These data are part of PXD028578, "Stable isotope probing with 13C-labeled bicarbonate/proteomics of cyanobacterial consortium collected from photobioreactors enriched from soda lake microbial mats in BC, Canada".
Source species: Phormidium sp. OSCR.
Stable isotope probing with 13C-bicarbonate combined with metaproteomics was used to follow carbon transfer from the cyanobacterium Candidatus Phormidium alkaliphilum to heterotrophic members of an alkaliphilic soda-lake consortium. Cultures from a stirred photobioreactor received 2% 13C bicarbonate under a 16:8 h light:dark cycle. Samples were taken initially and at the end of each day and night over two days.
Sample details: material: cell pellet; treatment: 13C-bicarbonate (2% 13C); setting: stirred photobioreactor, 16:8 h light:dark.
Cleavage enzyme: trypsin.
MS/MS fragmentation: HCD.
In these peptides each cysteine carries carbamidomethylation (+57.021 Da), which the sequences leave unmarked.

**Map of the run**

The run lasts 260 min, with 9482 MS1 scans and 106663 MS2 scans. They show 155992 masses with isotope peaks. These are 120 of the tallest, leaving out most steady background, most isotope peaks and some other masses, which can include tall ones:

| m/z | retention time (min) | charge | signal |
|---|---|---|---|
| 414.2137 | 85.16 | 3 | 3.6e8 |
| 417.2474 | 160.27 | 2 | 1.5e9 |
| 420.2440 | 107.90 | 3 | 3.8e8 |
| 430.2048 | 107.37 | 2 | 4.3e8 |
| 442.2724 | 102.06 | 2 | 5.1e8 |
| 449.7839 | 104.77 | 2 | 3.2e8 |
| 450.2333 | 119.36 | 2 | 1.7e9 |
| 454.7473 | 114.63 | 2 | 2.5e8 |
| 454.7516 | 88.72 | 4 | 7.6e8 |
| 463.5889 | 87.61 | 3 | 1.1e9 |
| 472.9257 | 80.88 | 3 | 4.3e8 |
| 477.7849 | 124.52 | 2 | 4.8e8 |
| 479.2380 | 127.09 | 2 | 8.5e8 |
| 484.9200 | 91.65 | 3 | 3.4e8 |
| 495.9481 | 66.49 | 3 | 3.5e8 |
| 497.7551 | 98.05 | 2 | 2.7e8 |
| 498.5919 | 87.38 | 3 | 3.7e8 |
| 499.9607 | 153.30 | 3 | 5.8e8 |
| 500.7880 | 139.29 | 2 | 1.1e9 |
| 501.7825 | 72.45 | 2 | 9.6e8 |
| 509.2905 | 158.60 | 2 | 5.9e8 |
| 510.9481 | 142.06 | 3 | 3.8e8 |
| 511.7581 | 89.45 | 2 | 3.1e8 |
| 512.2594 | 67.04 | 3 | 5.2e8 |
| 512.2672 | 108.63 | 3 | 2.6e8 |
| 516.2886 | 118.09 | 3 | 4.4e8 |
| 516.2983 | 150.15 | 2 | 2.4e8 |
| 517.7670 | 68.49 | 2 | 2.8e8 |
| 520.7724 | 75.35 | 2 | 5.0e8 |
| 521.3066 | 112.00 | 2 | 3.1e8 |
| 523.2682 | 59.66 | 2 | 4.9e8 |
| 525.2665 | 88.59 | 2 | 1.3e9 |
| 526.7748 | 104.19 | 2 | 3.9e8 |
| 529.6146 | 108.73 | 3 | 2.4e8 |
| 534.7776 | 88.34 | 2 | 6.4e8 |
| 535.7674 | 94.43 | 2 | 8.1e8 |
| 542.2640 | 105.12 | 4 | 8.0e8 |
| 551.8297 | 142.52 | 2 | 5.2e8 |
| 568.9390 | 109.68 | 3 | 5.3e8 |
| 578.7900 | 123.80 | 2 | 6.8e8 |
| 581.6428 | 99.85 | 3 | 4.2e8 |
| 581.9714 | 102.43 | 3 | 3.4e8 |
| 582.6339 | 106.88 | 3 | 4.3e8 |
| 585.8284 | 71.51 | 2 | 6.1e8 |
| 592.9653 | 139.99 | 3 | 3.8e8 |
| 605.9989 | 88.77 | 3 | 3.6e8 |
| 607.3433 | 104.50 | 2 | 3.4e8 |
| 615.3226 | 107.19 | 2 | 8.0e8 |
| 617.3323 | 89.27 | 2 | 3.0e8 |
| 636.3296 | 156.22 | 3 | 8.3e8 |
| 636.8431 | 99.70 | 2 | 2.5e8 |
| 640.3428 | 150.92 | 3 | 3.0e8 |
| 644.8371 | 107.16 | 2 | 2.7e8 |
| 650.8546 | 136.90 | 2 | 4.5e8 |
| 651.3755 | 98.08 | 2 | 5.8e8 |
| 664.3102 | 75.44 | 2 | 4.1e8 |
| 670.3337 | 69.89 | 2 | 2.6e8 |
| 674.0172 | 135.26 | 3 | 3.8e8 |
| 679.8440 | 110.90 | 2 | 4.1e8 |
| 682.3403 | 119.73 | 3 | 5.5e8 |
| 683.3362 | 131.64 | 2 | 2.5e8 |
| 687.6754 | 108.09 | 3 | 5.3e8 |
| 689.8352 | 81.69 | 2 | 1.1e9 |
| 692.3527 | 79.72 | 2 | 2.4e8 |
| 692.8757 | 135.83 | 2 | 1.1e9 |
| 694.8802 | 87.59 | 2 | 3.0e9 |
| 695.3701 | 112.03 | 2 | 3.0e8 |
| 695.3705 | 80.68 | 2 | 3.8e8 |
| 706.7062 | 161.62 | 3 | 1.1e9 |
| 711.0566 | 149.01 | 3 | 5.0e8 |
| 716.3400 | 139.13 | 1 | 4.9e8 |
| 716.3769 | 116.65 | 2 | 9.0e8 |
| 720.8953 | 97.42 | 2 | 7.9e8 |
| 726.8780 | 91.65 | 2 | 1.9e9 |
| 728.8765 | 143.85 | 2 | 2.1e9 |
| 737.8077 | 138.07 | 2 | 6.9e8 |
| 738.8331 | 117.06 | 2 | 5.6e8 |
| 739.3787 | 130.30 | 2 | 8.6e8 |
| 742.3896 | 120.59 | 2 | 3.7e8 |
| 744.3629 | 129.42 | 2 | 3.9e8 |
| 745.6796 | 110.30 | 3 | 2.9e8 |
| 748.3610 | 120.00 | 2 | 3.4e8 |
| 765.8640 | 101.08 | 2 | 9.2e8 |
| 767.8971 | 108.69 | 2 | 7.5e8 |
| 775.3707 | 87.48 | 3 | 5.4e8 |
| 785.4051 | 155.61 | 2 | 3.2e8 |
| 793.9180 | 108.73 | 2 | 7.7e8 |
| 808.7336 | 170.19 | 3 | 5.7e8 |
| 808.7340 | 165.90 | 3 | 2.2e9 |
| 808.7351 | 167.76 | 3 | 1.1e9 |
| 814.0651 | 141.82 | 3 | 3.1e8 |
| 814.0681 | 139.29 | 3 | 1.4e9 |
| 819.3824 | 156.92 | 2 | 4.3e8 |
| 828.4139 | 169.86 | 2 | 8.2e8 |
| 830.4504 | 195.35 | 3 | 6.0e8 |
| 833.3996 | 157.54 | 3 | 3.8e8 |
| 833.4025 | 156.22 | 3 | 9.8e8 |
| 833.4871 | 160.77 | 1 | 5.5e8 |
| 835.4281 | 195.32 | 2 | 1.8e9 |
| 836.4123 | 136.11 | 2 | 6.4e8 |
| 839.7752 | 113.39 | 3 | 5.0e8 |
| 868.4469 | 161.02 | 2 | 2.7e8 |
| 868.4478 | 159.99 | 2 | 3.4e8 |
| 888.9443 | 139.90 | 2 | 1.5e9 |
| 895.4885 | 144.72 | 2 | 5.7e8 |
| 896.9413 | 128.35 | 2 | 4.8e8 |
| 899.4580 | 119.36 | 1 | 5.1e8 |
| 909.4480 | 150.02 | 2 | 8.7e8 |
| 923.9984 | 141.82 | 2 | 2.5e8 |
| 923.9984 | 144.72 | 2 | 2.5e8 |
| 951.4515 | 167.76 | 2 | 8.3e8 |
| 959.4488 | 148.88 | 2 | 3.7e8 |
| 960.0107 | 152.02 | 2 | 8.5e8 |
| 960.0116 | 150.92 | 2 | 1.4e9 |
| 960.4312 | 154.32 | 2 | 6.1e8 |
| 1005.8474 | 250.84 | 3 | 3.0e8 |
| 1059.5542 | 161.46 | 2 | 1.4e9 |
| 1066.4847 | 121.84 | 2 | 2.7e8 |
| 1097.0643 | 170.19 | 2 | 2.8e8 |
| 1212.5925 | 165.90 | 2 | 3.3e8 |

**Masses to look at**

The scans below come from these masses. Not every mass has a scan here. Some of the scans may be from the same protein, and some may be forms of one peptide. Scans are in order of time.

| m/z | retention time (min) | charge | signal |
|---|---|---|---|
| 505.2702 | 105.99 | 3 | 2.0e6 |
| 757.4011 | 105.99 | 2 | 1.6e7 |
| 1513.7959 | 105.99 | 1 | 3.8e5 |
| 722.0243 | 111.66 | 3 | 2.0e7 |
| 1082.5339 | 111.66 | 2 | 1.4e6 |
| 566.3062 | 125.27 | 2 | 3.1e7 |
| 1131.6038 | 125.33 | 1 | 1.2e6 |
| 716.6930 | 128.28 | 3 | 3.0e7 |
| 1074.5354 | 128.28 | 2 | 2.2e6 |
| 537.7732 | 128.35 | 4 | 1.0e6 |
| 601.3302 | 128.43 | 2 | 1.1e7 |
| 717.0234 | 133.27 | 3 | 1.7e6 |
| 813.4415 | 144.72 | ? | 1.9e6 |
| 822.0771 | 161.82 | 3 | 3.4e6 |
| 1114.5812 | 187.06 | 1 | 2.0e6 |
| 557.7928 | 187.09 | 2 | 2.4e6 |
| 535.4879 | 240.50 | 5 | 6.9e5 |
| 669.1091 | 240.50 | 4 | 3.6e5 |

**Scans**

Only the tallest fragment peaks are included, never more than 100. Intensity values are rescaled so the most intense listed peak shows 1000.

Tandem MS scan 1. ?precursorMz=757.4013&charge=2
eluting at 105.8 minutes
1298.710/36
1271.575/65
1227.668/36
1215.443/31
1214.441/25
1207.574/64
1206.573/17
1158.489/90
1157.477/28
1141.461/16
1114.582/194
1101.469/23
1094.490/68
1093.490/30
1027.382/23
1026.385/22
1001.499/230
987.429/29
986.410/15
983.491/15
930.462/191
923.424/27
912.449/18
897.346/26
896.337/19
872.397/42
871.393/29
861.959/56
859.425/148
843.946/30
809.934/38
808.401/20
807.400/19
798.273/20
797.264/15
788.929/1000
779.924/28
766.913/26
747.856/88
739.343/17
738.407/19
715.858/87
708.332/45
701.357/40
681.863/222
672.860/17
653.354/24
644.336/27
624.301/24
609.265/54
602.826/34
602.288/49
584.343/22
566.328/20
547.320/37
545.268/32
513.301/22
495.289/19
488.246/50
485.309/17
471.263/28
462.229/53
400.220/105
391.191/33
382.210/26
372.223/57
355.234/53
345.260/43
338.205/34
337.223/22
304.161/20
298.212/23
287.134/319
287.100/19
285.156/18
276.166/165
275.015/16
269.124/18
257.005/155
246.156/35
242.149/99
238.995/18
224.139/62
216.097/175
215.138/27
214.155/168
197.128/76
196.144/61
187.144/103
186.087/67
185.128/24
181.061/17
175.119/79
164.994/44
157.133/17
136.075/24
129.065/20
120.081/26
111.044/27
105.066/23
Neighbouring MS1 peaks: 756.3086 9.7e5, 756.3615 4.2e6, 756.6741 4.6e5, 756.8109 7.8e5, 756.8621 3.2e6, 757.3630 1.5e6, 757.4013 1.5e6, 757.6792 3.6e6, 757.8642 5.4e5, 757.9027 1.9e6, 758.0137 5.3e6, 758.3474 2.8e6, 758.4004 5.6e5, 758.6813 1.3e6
Top candidate: SQAILAATGVNPDTR (very strong, 99%)
Fragment assignments:
ion	m/z
y1	175.119
y2	276.166
y3	391.191
y4	488.246
y5	602.288
y6	701.357
y8	859.425
y9	930.462
y10	1001.499
y11	1114.582
y12	1227.668
y13	1298.710
b2	216.097
b3	287.134
b4	400.220
b5	513.301
b6	584.343
y9-H2O	912.449
y10-H2O	983.491
b3-H2O	269.124
b4-H2O	382.210
b5-H2O	495.289
b6-H2O	566.328
b8-H2O	738.407
a4	372.223
a5	485.309
internal AIL	298.212
Likely co-fragmented peptide: QLLGNDYVM[Oxidation]ASER, charge 2, m/z 756.36; its peaks: b2 242.149, y2 304.161, b3 355.234, y4 462.229, y5 609.265, y6 708.332, y7 871.393

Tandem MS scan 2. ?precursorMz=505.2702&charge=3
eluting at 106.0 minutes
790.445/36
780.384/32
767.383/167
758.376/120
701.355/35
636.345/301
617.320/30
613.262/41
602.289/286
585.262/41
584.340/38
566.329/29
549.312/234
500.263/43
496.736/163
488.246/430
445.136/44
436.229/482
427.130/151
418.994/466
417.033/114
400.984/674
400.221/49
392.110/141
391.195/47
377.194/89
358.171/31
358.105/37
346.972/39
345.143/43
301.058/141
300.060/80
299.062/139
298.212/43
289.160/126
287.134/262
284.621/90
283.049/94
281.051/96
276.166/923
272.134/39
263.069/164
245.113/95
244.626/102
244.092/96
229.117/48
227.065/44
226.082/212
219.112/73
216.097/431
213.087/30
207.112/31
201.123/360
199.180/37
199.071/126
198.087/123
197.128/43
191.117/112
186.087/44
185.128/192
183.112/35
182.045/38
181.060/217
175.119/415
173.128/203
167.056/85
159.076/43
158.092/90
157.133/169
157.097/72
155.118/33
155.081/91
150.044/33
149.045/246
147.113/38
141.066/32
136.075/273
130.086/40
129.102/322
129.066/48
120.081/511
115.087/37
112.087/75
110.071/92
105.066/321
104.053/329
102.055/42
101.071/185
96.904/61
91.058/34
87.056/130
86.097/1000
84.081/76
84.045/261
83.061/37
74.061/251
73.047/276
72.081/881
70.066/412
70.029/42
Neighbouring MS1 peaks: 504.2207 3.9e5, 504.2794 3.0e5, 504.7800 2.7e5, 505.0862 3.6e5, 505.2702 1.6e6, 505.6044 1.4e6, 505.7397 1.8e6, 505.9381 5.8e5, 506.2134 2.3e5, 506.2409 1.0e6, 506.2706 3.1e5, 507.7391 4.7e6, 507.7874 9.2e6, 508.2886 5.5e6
Same neutral mass as scan 1, in a different charge state and at about the same time. The peaks in common include that scan's b4, b6, y1, y2, y3, y4, y5 and y6.
Top candidate: SQAILAATGVNPDTR (very strong, 99%)
Fragment assignments:
ion	m/z
y1	175.119
y2	276.166
y3	391.195
y4	488.246
y4++	244.626
y5	602.289
y6	701.355
y7	758.376
b2	216.097
b3	287.134
b4	400.221
b6	584.340
y1-NH3	158.092
y5-NH3	585.262
b2-H2O	198.087
b2-NH3	199.071
b6-H2O	566.329
internal AIL	298.212
imm(P)	70.066
imm(V)	72.081
imm(T)	74.061
imm(Q-NH3)	84.045
imm(L/I)	86.097
imm(N)	87.056
imm(Q)	101.071
imm(R-NH3)	112.087

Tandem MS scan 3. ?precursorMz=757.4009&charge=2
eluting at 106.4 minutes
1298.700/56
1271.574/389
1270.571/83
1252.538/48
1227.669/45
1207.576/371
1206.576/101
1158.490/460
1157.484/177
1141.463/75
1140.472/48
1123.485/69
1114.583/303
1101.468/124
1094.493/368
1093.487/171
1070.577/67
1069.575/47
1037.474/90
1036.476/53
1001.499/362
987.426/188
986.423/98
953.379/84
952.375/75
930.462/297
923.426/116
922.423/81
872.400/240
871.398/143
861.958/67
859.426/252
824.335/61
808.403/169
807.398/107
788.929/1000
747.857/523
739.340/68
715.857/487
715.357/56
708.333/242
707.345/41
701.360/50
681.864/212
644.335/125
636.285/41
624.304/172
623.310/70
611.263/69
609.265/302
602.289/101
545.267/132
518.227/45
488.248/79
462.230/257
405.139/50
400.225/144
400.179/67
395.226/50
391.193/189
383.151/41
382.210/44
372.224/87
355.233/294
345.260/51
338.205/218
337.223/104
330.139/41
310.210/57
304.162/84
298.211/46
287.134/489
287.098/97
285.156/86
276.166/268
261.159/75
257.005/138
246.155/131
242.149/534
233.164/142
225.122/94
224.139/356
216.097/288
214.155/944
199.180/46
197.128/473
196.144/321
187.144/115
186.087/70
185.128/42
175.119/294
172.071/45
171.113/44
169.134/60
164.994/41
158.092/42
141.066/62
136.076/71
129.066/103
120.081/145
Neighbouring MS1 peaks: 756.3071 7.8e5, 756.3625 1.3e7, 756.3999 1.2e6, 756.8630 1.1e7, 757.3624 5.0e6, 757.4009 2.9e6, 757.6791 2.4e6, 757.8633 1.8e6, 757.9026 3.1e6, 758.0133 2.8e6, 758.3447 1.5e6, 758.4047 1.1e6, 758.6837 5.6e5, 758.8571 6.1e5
The same precursor as scan 1. Shared peaks include that scan's y5, y6, y8, y9, y10, y11, y12 and y13.
Top candidate: SQAILAATGVNPDTR (very strong, 99%)
Fragment assignments:
ion	m/z
y1	175.119
y2	276.166
y3	391.193
y4	488.248
y5	602.289
y6	701.360
y8	859.426
y9	930.462
y10	1001.499
y11	1114.583
y12	1227.669
y13	1298.700
b2	216.097
b3	287.134
y1-NH3	158.092
b4-H2O	382.210
Likely co-fragmented peptide: QLLGNDYVM[Oxidation]ASER, charge 2, m/z 756.36; its peaks: b2 242.149, y2 304.162, b3 355.233, y4 462.230, y5 609.265, y6 708.333, y7 871.398, y8 986.423, y10 1157.484, y11 1270.571

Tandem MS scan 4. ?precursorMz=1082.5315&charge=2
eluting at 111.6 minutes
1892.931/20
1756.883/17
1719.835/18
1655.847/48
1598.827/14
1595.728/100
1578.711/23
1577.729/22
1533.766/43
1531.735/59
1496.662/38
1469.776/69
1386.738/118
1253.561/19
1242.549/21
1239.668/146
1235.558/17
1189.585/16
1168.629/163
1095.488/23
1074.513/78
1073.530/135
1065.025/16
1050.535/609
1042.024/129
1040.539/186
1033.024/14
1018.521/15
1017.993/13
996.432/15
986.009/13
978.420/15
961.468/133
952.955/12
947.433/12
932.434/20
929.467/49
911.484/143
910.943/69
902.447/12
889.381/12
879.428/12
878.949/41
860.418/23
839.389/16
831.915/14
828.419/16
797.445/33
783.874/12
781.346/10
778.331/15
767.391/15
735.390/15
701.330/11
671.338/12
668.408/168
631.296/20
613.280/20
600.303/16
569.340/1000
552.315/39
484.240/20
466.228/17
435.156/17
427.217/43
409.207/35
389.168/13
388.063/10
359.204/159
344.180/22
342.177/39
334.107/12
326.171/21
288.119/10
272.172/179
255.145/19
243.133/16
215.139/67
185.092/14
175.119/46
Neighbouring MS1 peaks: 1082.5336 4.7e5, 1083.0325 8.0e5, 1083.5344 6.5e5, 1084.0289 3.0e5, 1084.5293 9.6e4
Top candidate: EITTGEM[Oxidation]FAKDNEIPISPR (very strong, 99%)
Fragment assignments:
ion	m/z
y1	175.119
y2	272.172
y3	359.204
y5	569.340
y9	1040.539
y10	1168.629
y11	1239.668
y12	1386.738
y13	1533.766
y13++	767.391
y14++	831.915
y15	1719.835
y15++	860.418
y16++	910.943
y17++	961.468
b2	243.133
b3	344.180
b6	631.296
b7	778.331
b9	996.432
b14	1595.728
y2-NH3	255.145
y3-NH3	342.177
y5-NH3	552.315
y13-CH4SO	1469.776
y13-CH4SO++	735.390
y15-CH4SO	1655.847
y15-CH4SO++	828.419
y16-CH4SO	1756.883
y16-CH4SO++	878.949
y17-CH4SO++	929.467
y17-NH3++	952.955
b3-H2O	326.171
b4-H2O	427.217
b5-H2O	484.240
b6-H2O	613.280
b9-CH4SO	932.434
b9-H2O	978.420
b14-CH4SO	1531.735
b14-H2O	1577.729
b14-NH3	1578.711
a2	215.139
p-CH4SO++	1050.535
p-H2O++	1073.530
internal SP	185.092
internal TGE	288.119
internal GEM[Oxidation]	334.107
internal TTGE	389.168
internal TGEM[Oxidation]	435.156

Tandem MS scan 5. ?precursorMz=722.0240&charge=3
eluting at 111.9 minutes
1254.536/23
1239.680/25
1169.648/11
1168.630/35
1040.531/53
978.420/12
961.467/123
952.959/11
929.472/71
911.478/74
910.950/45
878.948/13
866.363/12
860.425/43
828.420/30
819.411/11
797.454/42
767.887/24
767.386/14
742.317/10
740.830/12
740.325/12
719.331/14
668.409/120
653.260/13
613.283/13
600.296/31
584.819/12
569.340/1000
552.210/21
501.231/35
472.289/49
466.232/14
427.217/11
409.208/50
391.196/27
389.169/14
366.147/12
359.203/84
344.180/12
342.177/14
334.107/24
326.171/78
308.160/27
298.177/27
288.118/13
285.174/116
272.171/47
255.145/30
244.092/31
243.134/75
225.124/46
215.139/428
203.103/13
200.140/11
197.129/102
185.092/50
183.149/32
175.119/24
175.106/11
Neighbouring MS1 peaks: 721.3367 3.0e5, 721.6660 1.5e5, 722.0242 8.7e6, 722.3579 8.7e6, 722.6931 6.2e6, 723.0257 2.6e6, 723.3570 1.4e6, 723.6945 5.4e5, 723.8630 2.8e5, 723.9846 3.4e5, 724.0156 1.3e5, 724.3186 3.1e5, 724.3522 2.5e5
Same neutral mass as scan 4, at another charge and at about the same time. Recurring here: scan 4's y5, y9, y10, y11, y13++, y15++, y16++ and y17++.
Top candidate: EITTGEM[Oxidation]FAKDNEIPISPR (very strong, 99%)
Fragment assignments:
ion	m/z
y1	175.119
y2	272.171
y3	359.203
y4	472.289
y5	569.340
y5++	285.174
y9	1040.531
y10	1168.630
y10++	584.819
y11	1239.680
y13++	767.386
y15++	860.425
y16++	910.950
y17++	961.467
b2	243.134
b3	344.180
y2-NH3	255.145
y3-NH3	342.177
y15-CH4SO++	828.420
y16-CH4SO++	878.948
y17-CH4SO++	929.472
y17-NH3++	952.959
b2-H2O	225.124
b3-H2O	326.171
b4-H2O	427.217
b6-H2O	613.283
b9-H2O	978.420
a2	215.139
internal TT-CO	175.106
internal SP	185.092
internal AK	200.140
internal TT	203.103
internal NE	244.092
internal TGE	288.118
internal PIS	298.177
internal GEM[Oxidation]	334.107
internal M[Oxidation]FA	366.147
internal TTGE	389.169
y13++ iso1	767.887

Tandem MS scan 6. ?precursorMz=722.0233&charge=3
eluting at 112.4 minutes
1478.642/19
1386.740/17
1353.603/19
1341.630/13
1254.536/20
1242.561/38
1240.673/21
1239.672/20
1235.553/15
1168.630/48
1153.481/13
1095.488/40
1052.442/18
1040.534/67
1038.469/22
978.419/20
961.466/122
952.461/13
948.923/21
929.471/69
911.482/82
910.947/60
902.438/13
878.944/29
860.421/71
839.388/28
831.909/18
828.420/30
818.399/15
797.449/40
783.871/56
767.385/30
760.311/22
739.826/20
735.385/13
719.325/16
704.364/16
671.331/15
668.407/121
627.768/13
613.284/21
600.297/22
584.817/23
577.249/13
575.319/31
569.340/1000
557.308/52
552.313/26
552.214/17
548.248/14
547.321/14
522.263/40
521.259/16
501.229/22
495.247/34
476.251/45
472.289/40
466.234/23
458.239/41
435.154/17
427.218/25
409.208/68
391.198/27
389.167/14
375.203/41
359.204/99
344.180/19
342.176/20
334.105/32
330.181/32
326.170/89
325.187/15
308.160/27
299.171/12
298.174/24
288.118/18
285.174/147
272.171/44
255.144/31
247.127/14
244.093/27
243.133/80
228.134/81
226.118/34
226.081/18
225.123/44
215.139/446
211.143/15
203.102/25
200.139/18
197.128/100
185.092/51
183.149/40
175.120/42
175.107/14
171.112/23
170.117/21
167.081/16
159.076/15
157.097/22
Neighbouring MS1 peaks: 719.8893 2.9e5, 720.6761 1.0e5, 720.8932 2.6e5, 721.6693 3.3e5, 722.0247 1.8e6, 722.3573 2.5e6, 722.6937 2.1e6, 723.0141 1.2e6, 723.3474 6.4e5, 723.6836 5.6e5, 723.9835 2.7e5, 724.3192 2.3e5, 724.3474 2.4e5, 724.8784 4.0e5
The same neutral mass as scan 4, in a different charge state. Recurring here: that scan's y10, y11, y12, y13++, y14++, y15++, y16++ and y17++.
Top candidate: EITTGEM[Oxidation]FAKDNEIPISPR (very strong, 99%)
Fragment assignments:
ion	m/z
y1	175.120
y2	272.171
y3	359.204
y4	472.289
y5	569.340
y5++	285.174
y9	1040.534
y10	1168.630
y10++	584.817
y11	1239.672
y12	1386.740
y13++	767.385
y14++	831.909
y15++	860.421
y16++	910.947
y17++	961.466
b2	243.133
b3	344.180
b12	1353.603
y2-NH3	255.144
y3-NH3	342.176
y4-NH3++	228.134
y5-NH3	552.313
y13-CH4SO++	735.385
y15-CH4SO++	828.420
y16-CH4SO++	878.944
y16-NH3++	902.438
y17-CH4SO++	929.471
y17-H2O++	952.461
b2-H2O	225.123
b3-H2O	326.170
b4-H2O	427.218
b6-H2O	613.284
b7-H2O	760.311
b9-H2O	978.419
a2	215.139
internal SP-CO	157.097
internal TG	159.076
internal SP-H2O	167.081
internal TT-CO	175.107
internal IP-CO	183.149
internal SP	185.092
internal AK	200.139
internal TT	203.102
internal IP	211.143
internal NE-H2O	226.081
internal NE	244.093
internal TGE	288.118
internal PIS	298.174
internal GEM[Oxidation]	334.105
internal TTGE	389.167
internal TGEM[Oxidation]	435.154
y11 iso1	1240.673

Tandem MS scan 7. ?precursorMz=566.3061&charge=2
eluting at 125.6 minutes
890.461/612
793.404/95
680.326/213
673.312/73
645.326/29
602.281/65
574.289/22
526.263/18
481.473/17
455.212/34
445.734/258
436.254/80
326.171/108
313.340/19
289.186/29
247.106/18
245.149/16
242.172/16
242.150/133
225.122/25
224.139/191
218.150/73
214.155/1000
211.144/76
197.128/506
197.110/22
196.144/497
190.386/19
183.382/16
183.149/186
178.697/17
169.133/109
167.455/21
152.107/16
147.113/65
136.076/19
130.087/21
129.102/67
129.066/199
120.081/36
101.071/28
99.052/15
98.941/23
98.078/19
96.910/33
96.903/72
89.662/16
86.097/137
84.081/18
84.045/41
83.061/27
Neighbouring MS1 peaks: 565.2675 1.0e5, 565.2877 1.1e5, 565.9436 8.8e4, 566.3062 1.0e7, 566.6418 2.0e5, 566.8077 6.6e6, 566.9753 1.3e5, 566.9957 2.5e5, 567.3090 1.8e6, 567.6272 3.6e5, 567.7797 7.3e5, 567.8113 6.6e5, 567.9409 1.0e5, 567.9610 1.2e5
Top candidate: QIPLDEFAAK (very strong, 99%)
Fragment assignments:
ion	m/z
y1	147.113
y2	218.150
y3	289.186
y4	436.254
y6	680.326
y7	793.404
y8	890.461
y8++	445.734
b2	242.150
y1-H2O	129.102
y1-NH3	130.087
b2-H2O	224.139
b2-NH3	225.122
a1	101.071
a2	214.155
internal IP-CO	183.149
internal IP	211.144
internal PLD	326.171
internal PLDE	455.212
internal PLDEF	602.281
imm(E-H2O)	84.045
imm(K-NH3)	84.081
imm(L/I)	86.097
imm(F)	120.081

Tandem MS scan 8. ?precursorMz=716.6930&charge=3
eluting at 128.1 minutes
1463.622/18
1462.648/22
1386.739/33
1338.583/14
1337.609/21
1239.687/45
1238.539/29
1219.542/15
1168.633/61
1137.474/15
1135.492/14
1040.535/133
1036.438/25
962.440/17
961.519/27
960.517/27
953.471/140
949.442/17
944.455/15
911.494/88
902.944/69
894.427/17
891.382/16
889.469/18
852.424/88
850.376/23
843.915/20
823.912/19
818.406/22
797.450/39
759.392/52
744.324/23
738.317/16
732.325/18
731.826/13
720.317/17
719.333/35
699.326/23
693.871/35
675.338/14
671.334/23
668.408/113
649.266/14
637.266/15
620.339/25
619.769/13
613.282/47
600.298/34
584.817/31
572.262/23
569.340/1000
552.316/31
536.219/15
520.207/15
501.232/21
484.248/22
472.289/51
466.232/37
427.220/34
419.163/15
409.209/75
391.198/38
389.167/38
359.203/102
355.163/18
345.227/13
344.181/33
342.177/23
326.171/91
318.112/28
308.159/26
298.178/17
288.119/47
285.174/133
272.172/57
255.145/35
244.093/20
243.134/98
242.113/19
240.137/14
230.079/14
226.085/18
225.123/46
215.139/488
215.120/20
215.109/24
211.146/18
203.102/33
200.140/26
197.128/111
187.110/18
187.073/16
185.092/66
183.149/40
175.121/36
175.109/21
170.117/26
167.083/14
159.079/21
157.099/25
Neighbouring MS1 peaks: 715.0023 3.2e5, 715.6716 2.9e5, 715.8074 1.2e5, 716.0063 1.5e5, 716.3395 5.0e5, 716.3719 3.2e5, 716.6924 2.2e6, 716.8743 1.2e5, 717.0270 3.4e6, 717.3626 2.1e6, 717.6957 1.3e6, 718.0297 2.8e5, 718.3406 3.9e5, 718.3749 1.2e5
Relative to scan 6, this peptide measures about 15.99 Da lighter. The peaks in common include that scan's y3, y4, y5, y5++, y9, y10, y10++ and y12. Moved by the same mass, divided by the ion's charge: scan 6's b12 to 1337.609, y13++ to 759.392, y14++ to 823.912, y15++ to 852.424, y16++ to 902.944.
Top candidate: EITTGEMFAKDNEIPISPR (very strong, 99%)
Fragment assignments:
ion	m/z
y1	175.121
y2	272.172
y3	359.203
y4	472.289
y5	569.340
y5++	285.174
y9	1040.535
y10	1168.633
y10++	584.817
y11++	620.339
y12	1386.739
y12++	693.871
y13++	759.392
y14++	823.912
y15++	852.424
y16++	902.944
y17++	953.471
b2	243.134
b3	344.181
b12	1337.609
y2-NH3	255.145
y3-NH3	342.177
y5-NH3	552.316
y15-NH3++	843.915
y16-NH3++	894.427
b2-H2O	225.123
b3-H2O	326.171
b4-H2O	427.220
b6-H2O	613.282
b7-H2O	744.324
b8-H2O	891.382
a2	215.139
internal SP-H2O	167.083
internal TT-CO	175.109
internal SP	185.092
internal GE	187.073
internal AK	200.140
internal TT	203.102
internal DN	230.079
internal NE	244.093
internal TGE	288.119
internal PIS	298.178
internal GEM	318.112
internal TTGE	389.167

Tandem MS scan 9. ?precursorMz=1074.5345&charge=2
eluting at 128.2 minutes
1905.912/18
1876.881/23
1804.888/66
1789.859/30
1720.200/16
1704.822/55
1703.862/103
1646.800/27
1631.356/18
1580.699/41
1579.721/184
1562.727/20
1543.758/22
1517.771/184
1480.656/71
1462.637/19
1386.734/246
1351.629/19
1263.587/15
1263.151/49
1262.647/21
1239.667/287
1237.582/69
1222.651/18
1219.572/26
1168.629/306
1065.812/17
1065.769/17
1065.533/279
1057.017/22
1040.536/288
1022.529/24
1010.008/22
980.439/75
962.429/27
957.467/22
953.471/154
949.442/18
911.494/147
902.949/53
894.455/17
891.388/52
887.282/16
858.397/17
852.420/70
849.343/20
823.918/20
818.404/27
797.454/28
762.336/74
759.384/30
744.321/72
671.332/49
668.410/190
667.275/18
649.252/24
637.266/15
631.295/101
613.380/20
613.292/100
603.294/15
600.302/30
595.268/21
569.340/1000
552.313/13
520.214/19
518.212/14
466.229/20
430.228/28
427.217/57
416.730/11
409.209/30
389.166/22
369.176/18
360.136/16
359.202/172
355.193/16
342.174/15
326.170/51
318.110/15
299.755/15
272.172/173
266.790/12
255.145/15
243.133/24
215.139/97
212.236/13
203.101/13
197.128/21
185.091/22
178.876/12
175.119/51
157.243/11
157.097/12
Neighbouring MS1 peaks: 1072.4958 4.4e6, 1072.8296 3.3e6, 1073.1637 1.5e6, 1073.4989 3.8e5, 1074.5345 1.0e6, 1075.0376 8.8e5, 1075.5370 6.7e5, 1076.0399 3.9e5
The same neutral mass as scan 8, in a different charge state and at about the same time. The peaks in common include scan 8's y9, y10, y12, y13++, y14++, y15++, y16++ and y17++.
Top candidate: EITTGEMFAKDNEIPISPR (very strong, 99%)
Fragment assignments:
ion	m/z
y1	175.119
y2	272.172
y3	359.202
y5	569.340
y9	1040.536
y10	1168.629
y11	1239.667
y12	1386.734
y13	1517.771
y13++	759.384
y14	1646.800
y14++	823.918
y15	1703.862
y15++	852.420
y16	1804.888
y16++	902.949
y17	1905.912
y17++	953.471
y18++	1010.008
b2	243.133
b6	631.295
b7	762.336
b9	980.439
b14	1579.721
b16	1789.859
b17	1876.881
y2-NH3	255.145
y3-NH3	342.174
y5-NH3	552.313
y9-H2O	1022.529
y11-NH3	1222.651
b3-H2O	326.170
b4-H2O	427.217
b6-H2O	613.292
b7-H2O	744.321
b8-H2O	891.388
b9-H2O	962.429
a2	215.139
a6	603.294
p-H2O++	1065.533
internal SP-CO	157.097
internal SP	185.091
internal TT	203.101
internal GEM	318.110
internal TTGE	389.166

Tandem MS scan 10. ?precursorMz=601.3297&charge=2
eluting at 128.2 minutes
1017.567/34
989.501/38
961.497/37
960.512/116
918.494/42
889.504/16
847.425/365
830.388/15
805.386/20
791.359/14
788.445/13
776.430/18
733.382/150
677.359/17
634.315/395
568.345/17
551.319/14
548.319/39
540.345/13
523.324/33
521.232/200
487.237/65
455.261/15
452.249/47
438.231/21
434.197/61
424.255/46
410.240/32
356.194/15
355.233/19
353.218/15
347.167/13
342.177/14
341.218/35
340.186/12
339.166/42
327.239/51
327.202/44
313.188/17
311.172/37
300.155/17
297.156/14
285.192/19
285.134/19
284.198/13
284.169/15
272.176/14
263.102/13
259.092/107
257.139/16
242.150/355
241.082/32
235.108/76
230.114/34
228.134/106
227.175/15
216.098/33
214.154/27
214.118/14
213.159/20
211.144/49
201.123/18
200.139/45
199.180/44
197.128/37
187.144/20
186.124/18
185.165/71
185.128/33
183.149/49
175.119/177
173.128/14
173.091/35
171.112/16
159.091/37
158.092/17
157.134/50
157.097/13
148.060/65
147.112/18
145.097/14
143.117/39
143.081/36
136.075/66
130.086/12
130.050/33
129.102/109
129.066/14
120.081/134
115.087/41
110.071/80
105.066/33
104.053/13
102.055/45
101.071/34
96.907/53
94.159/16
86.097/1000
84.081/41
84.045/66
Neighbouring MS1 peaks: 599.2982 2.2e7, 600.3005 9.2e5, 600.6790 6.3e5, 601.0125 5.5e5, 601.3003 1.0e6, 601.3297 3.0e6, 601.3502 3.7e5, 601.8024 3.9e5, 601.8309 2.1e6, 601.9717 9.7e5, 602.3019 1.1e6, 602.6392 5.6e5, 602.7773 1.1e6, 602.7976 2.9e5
Top candidate: AGIINVLSSGDR (very strong, 99%)
Fragment assignments:
ion	m/z
y1	175.119
y3	347.167
y4	434.197
y5	521.232
y6	634.315
y7	733.382
y8	847.425
y9	960.512
b2	129.066
b3	242.150
b4	355.233
b6	568.345
y1-NH3	158.092
b5-NH3	452.249
b6-NH3	551.319
a2	101.071
a3	214.154
a4	327.239
internal GI-CO	143.117
internal GI	171.112
internal LS-CO	173.128
internal VL-CO	185.165
internal NV-CO	186.124
internal II-CO	199.180
internal IN-CO	200.139
internal LS	201.123
internal VL	213.159
internal NV	214.118
internal II	227.175
internal IN	228.134
internal GII	284.198
internal INV	327.202
internal IIN	341.218
imm(L/I)	86.097

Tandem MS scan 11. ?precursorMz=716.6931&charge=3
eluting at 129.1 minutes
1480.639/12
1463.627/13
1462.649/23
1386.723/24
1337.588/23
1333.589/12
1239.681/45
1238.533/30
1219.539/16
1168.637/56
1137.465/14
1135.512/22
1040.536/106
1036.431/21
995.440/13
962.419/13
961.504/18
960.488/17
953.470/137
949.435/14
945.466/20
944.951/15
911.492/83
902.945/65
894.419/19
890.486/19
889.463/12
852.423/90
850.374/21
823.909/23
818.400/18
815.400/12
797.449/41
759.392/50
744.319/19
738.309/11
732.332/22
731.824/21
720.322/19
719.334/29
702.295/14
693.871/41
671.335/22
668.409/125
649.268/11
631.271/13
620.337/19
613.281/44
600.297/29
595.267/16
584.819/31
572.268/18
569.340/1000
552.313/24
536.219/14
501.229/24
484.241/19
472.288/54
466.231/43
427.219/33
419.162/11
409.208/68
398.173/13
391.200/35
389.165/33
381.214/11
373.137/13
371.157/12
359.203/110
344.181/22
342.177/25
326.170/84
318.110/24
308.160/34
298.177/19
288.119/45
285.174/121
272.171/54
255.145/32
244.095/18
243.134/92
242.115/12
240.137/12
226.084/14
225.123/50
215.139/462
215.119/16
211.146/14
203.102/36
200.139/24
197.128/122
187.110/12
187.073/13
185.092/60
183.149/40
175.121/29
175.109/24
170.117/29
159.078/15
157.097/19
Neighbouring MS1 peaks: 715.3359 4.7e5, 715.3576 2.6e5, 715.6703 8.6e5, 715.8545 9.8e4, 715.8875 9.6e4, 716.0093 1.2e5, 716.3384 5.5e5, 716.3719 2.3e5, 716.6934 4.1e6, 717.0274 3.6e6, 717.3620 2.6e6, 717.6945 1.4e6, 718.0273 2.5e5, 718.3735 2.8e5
The same precursor as scan 8. Shared peaks include that scan's y11++, y12, y12++, y13++, y14++, y15++, y16++ and y17++.
Top candidate: EITTGEMFAKDNEIPISPR (very strong, 99%)
Fragment assignments:
ion	m/z
y1	175.121
y2	272.171
y3	359.203
y4	472.288
y5	569.340
y5++	285.174
y9	1040.536
y10	1168.637
y10++	584.819
y11++	620.337
y12	1386.723
y12++	693.871
y13++	759.392
y14++	823.909
y15++	852.423
y16++	902.945
y17++	953.470
b2	243.134
b3	344.181
y2-NH3	255.145
y3-NH3	342.177
y5-NH3	552.313
y14-NH3++	815.400
y17-NH3++	944.951
b2-H2O	225.123
b3-H2O	326.170
b4-H2O	427.219
b5-H2O	484.241
b6-H2O	613.281
b7-H2O	744.319
b9-H2O	962.419
a2	215.139
internal SP-CO	157.097
internal TT-CO	175.109
internal IP-CO	183.149
internal SP	185.092
internal AK	200.139
internal TT	203.102
internal IP	211.146
internal TGE	288.119
internal PIS	298.177
internal GEM	318.110
internal TTGE	389.165
internal TGEM	419.162

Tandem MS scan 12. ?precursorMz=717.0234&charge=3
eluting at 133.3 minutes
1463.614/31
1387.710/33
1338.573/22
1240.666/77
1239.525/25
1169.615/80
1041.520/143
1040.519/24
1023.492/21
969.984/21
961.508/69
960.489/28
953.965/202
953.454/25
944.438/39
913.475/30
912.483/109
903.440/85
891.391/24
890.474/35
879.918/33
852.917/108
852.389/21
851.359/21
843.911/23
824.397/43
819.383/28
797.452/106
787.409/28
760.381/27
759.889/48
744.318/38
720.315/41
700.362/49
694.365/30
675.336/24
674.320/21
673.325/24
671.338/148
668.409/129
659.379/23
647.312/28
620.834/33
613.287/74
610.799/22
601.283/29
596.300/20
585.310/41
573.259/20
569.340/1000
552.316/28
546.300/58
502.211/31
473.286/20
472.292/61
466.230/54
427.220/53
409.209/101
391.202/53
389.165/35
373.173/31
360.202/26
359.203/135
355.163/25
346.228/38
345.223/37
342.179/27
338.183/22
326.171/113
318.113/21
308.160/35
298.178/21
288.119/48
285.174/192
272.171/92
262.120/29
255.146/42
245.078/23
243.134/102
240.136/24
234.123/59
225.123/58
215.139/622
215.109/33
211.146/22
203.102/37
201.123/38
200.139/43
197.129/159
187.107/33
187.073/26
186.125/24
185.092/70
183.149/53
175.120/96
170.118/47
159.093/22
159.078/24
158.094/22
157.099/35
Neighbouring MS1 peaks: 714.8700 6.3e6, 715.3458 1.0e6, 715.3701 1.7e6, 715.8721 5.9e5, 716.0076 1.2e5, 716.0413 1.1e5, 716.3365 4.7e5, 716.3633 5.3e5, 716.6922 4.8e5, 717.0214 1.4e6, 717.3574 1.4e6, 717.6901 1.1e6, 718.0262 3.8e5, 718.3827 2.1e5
Against scan 11, this peptide measures about 0.99 Da heavier. Shared peaks include scan 11's b2, y1, y2, y3, y4, y5 and y5++. Shifted by that mass, divided by the ion's charge: that scan's y9 to 1041.520, y10 to 1169.615, y10++ to 585.310, y11++ to 620.834, y12 to 1387.710.
Top candidate: EITTGEMFAKDN[Deamidated]EIPISPR (strong, 95%)
Fragment assignments:
ion	m/z
y1	175.120
y2	272.171
y3	359.203
y4	472.292
y5	569.340
y5++	285.174
y9	1041.520
y10	1169.615
y10++	585.310
y11	1240.666
y11++	620.834
y12	1387.710
y12++	694.365
y13++	759.889
y14++	824.397
y15++	852.917
y16++	903.440
y17++	953.965
b2	243.134
b12	1338.573
y1-NH3	158.094
y2-NH3	255.146
y3-NH3	342.179
y5-NH3	552.316
y15-H2O++	843.911
b2-H2O	225.123
b3-H2O	326.171
b4-H2O	427.220
b6-H2O	613.287
b7-H2O	744.318
b8-H2O	891.391
a2	215.139
internal SP-CO	157.099
internal TG	159.078
internal SP	185.092
internal GE	187.073
internal AK	200.139
internal IS	201.123
internal TT	203.102
internal N[Deamidated]E	245.078
internal TGE	288.119
internal PIS	298.178
internal GEM	318.113
internal TTGE	389.165

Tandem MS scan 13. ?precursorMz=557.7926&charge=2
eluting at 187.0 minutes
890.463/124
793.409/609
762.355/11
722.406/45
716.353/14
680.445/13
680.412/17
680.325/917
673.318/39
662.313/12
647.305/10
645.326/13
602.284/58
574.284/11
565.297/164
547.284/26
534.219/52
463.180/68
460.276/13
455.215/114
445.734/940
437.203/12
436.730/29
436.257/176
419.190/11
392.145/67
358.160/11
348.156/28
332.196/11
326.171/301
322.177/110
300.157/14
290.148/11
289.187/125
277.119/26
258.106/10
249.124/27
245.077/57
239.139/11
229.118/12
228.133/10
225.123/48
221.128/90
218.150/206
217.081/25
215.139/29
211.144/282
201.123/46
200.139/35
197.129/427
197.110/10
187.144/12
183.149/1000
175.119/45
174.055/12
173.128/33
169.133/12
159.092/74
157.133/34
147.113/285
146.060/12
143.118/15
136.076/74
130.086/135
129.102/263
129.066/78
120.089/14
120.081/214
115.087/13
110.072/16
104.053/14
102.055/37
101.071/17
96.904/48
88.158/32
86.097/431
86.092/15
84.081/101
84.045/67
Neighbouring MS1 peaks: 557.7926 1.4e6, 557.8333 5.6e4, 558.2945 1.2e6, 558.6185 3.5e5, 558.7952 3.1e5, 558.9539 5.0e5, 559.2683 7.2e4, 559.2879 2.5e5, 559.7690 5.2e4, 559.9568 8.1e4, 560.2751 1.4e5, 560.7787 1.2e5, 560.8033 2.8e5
Compared with scan 7, this peptide measures about 17.03 Da lighter. Recurring here: that scan's y1, y2, y3, y4, y6, y7, y8 and y8++. Moved by the same mass: that scan's b2 to 225.123.
Top candidate: [Gln->pyro-Glu]-QIPLDEFAAK (very strong, 99%)
Fragment assignments:
ion	m/z
y1	147.113
y2	218.150
y3	289.187
y4	436.257
y5	565.297
y6	680.325
y7	793.409
y8	890.463
y8++	445.734
b2	225.123
b3	322.177
y1-H2O	129.102
y1-NH3	130.086
y2-H2O	200.139
y2-NH3	201.123
y5-H2O	547.284
y8-H2O++	436.730
a1	84.045
a2	197.129
internal IP-CO	183.149
internal IP	211.144
internal DE-CO	217.081
internal LD	229.118
internal DE	245.077
internal EF-CO	249.124
internal EF	277.119
internal FAA	290.148
internal PLD	326.171
internal EFA	348.156
internal LDE	358.160
internal DEF	392.145
internal EFAA	419.190
internal PLDE	455.215
internal DEFA	463.180
internal PLDEF	602.284
internal PLDEFA	673.318
imm(K-NH3)	84.081
imm(L/I)	86.097
imm(Q)	101.071
imm(E)	102.055
imm(F)	120.081

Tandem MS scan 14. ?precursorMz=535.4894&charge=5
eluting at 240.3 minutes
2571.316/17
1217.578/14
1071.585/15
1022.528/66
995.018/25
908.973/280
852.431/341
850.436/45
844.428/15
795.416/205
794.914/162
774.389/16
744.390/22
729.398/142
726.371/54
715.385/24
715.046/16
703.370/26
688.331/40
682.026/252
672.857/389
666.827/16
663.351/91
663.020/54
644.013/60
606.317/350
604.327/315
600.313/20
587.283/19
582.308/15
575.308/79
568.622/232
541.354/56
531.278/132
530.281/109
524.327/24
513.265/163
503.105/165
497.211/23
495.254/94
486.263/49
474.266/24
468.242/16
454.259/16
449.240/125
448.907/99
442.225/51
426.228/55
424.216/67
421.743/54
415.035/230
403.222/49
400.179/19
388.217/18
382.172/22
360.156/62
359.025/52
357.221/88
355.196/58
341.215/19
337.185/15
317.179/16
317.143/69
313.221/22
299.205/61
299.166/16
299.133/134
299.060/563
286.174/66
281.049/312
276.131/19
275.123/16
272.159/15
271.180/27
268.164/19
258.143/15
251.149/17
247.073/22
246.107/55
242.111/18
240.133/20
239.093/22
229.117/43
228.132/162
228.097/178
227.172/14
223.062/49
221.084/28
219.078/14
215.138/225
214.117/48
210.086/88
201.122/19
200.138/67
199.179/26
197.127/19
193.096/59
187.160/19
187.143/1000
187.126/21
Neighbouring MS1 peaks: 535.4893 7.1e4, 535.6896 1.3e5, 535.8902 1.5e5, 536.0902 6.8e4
Top candidate: TLASSAVGGILDMIHHVEQ[Deamidated]TAPLRR (very strong, 98%)
Fragment assignments:
ion	m/z
y4	541.354
y4++	271.180
y6++	357.221
y7++	421.743
y8++	486.263
y10++	604.327
y10+++	403.222
y11++	672.857
y11+++	448.907
y12++	729.398
y13++	794.914
y13+++	530.281
y14++	852.431
y14+++	568.622
y15++	908.973
y15+++	606.317
y16+++	644.013
y17+++	663.020
y18++	1022.528
y18+++	682.026
y19+++	715.046
b2	215.138
b3	286.174
b6	531.278
b9	744.390
y4-NH3	524.327
b2-H2O	197.127
b3-H2O	268.164
b4-H2O	355.196
b5-H2O	442.225
b6-H2O	513.265
b9-H2O	726.371
a2	187.143
internal IL-CO	199.179
internal LD-CO	201.122
internal VGG	214.117
internal DM-CO	219.078
internal IL	227.172
internal ASS-H2O	228.097
internal AVG	228.132
internal LD	229.117
internal SAV-H2O	240.133
internal ASS	246.107
internal DM	247.073
internal IH	251.149
internal SAV	258.143
internal LAS	272.159
internal HH	275.123
internal ASSA	317.143
internal GGIL	341.215
internal LDM	360.156
y11+++ iso1	449.240
y17+++ iso1	663.351
y19+++ iso1	715.385
y13++ iso1	795.416

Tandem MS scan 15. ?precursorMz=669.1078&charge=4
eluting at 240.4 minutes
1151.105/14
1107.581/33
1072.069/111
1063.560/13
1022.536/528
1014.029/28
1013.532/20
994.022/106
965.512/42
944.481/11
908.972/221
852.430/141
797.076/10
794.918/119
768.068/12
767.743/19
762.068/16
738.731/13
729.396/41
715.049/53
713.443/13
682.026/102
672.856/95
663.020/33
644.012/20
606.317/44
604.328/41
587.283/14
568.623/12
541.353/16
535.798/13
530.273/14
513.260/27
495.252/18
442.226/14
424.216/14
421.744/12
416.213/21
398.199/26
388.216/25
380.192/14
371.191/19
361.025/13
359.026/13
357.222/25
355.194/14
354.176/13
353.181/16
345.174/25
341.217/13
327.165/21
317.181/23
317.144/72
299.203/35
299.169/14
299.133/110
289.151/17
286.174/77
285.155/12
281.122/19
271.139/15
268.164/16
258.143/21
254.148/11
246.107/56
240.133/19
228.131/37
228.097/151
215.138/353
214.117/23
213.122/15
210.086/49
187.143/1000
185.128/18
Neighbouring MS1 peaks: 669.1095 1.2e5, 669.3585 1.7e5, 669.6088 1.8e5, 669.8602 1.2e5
Same neutral mass as scan 14, at another charge and at about the same time. Recurring here: scan 14's y14+++, y15++, y15+++, y16+++, y17+++, y18++, y18+++ and y19+++.
Top candidate: TLASSAVGGILDMIHHVEQ[Deamidated]TAPLRR (very strong, 98%)
Fragment assignments:
ion	m/z
y4	541.353
y6	713.443
y6++	357.222
y7++	421.744
y9++	535.798
y10++	604.328
y11++	672.856
y12++	729.396
y13++	794.918
y14++	852.430
y14+++	568.623
y15++	908.972
y15+++	606.317
y16++	965.512
y16+++	644.012
y17++	994.022
y17+++	663.020
y18++	1022.536
y18+++	682.026
y19++	1072.069
y19+++	715.049
y20++	1107.581
y20+++	738.731
y21++	1151.105
y21+++	767.743
b2	215.138
b3	286.174
y18-H2O++	1013.532
y18-NH3++	1014.029
y19-NH3++	1063.560
b3-H2O	268.164
b4-H2O	355.194
b5-H2O	442.226
b6-H2O	513.260
a2	187.143
internal LA	185.128
internal VGG	214.117
internal ASS-H2O	228.097
internal AVG	228.131
internal SAV-H2O	240.133
internal ASS	246.107
internal SAV	258.143
internal AVGG	285.155
internal ASSA	317.144
internal GGIL	341.217
internal SSAV	345.174

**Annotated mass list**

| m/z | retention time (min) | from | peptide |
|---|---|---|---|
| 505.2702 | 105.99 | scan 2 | SQAILAATGVNPDTR |
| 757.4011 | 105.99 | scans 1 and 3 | SQAILAATGVNPDTR |
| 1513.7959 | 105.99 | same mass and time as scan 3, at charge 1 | SQAILAATGVNPDTR |
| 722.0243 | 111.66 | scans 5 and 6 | EITTGEM[Oxidation]FAKDNEIPISPR |
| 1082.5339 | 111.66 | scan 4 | EITTGEM[Oxidation]FAKDNEIPISPR |
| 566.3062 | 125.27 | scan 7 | QIPLDEFAAK |
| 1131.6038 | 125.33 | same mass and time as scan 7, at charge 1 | QIPLDEFAAK |
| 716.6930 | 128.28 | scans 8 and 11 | EITTGEMFAKDNEIPISPR |
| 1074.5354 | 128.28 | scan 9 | EITTGEMFAKDNEIPISPR |
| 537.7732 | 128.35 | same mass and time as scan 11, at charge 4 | EITTGEMFAKDNEIPISPR |
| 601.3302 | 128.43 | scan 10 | AGIINVLSSGDR |
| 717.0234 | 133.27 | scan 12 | EITTGEMFAKDN[Deamidated]EIPISPR |
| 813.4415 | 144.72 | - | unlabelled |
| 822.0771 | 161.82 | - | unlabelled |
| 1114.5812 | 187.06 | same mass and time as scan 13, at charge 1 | [Gln->pyro-Glu]-QIPLDEFAAK |
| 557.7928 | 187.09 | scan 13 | [Gln->pyro-Glu]-QIPLDEFAAK |
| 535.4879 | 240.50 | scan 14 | TLASSAVGGILDMIHHVEQ[Deamidated]TAPLRR |
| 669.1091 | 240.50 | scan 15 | TLASSAVGGILDMIHHVEQ[Deamidated]TAPLRR |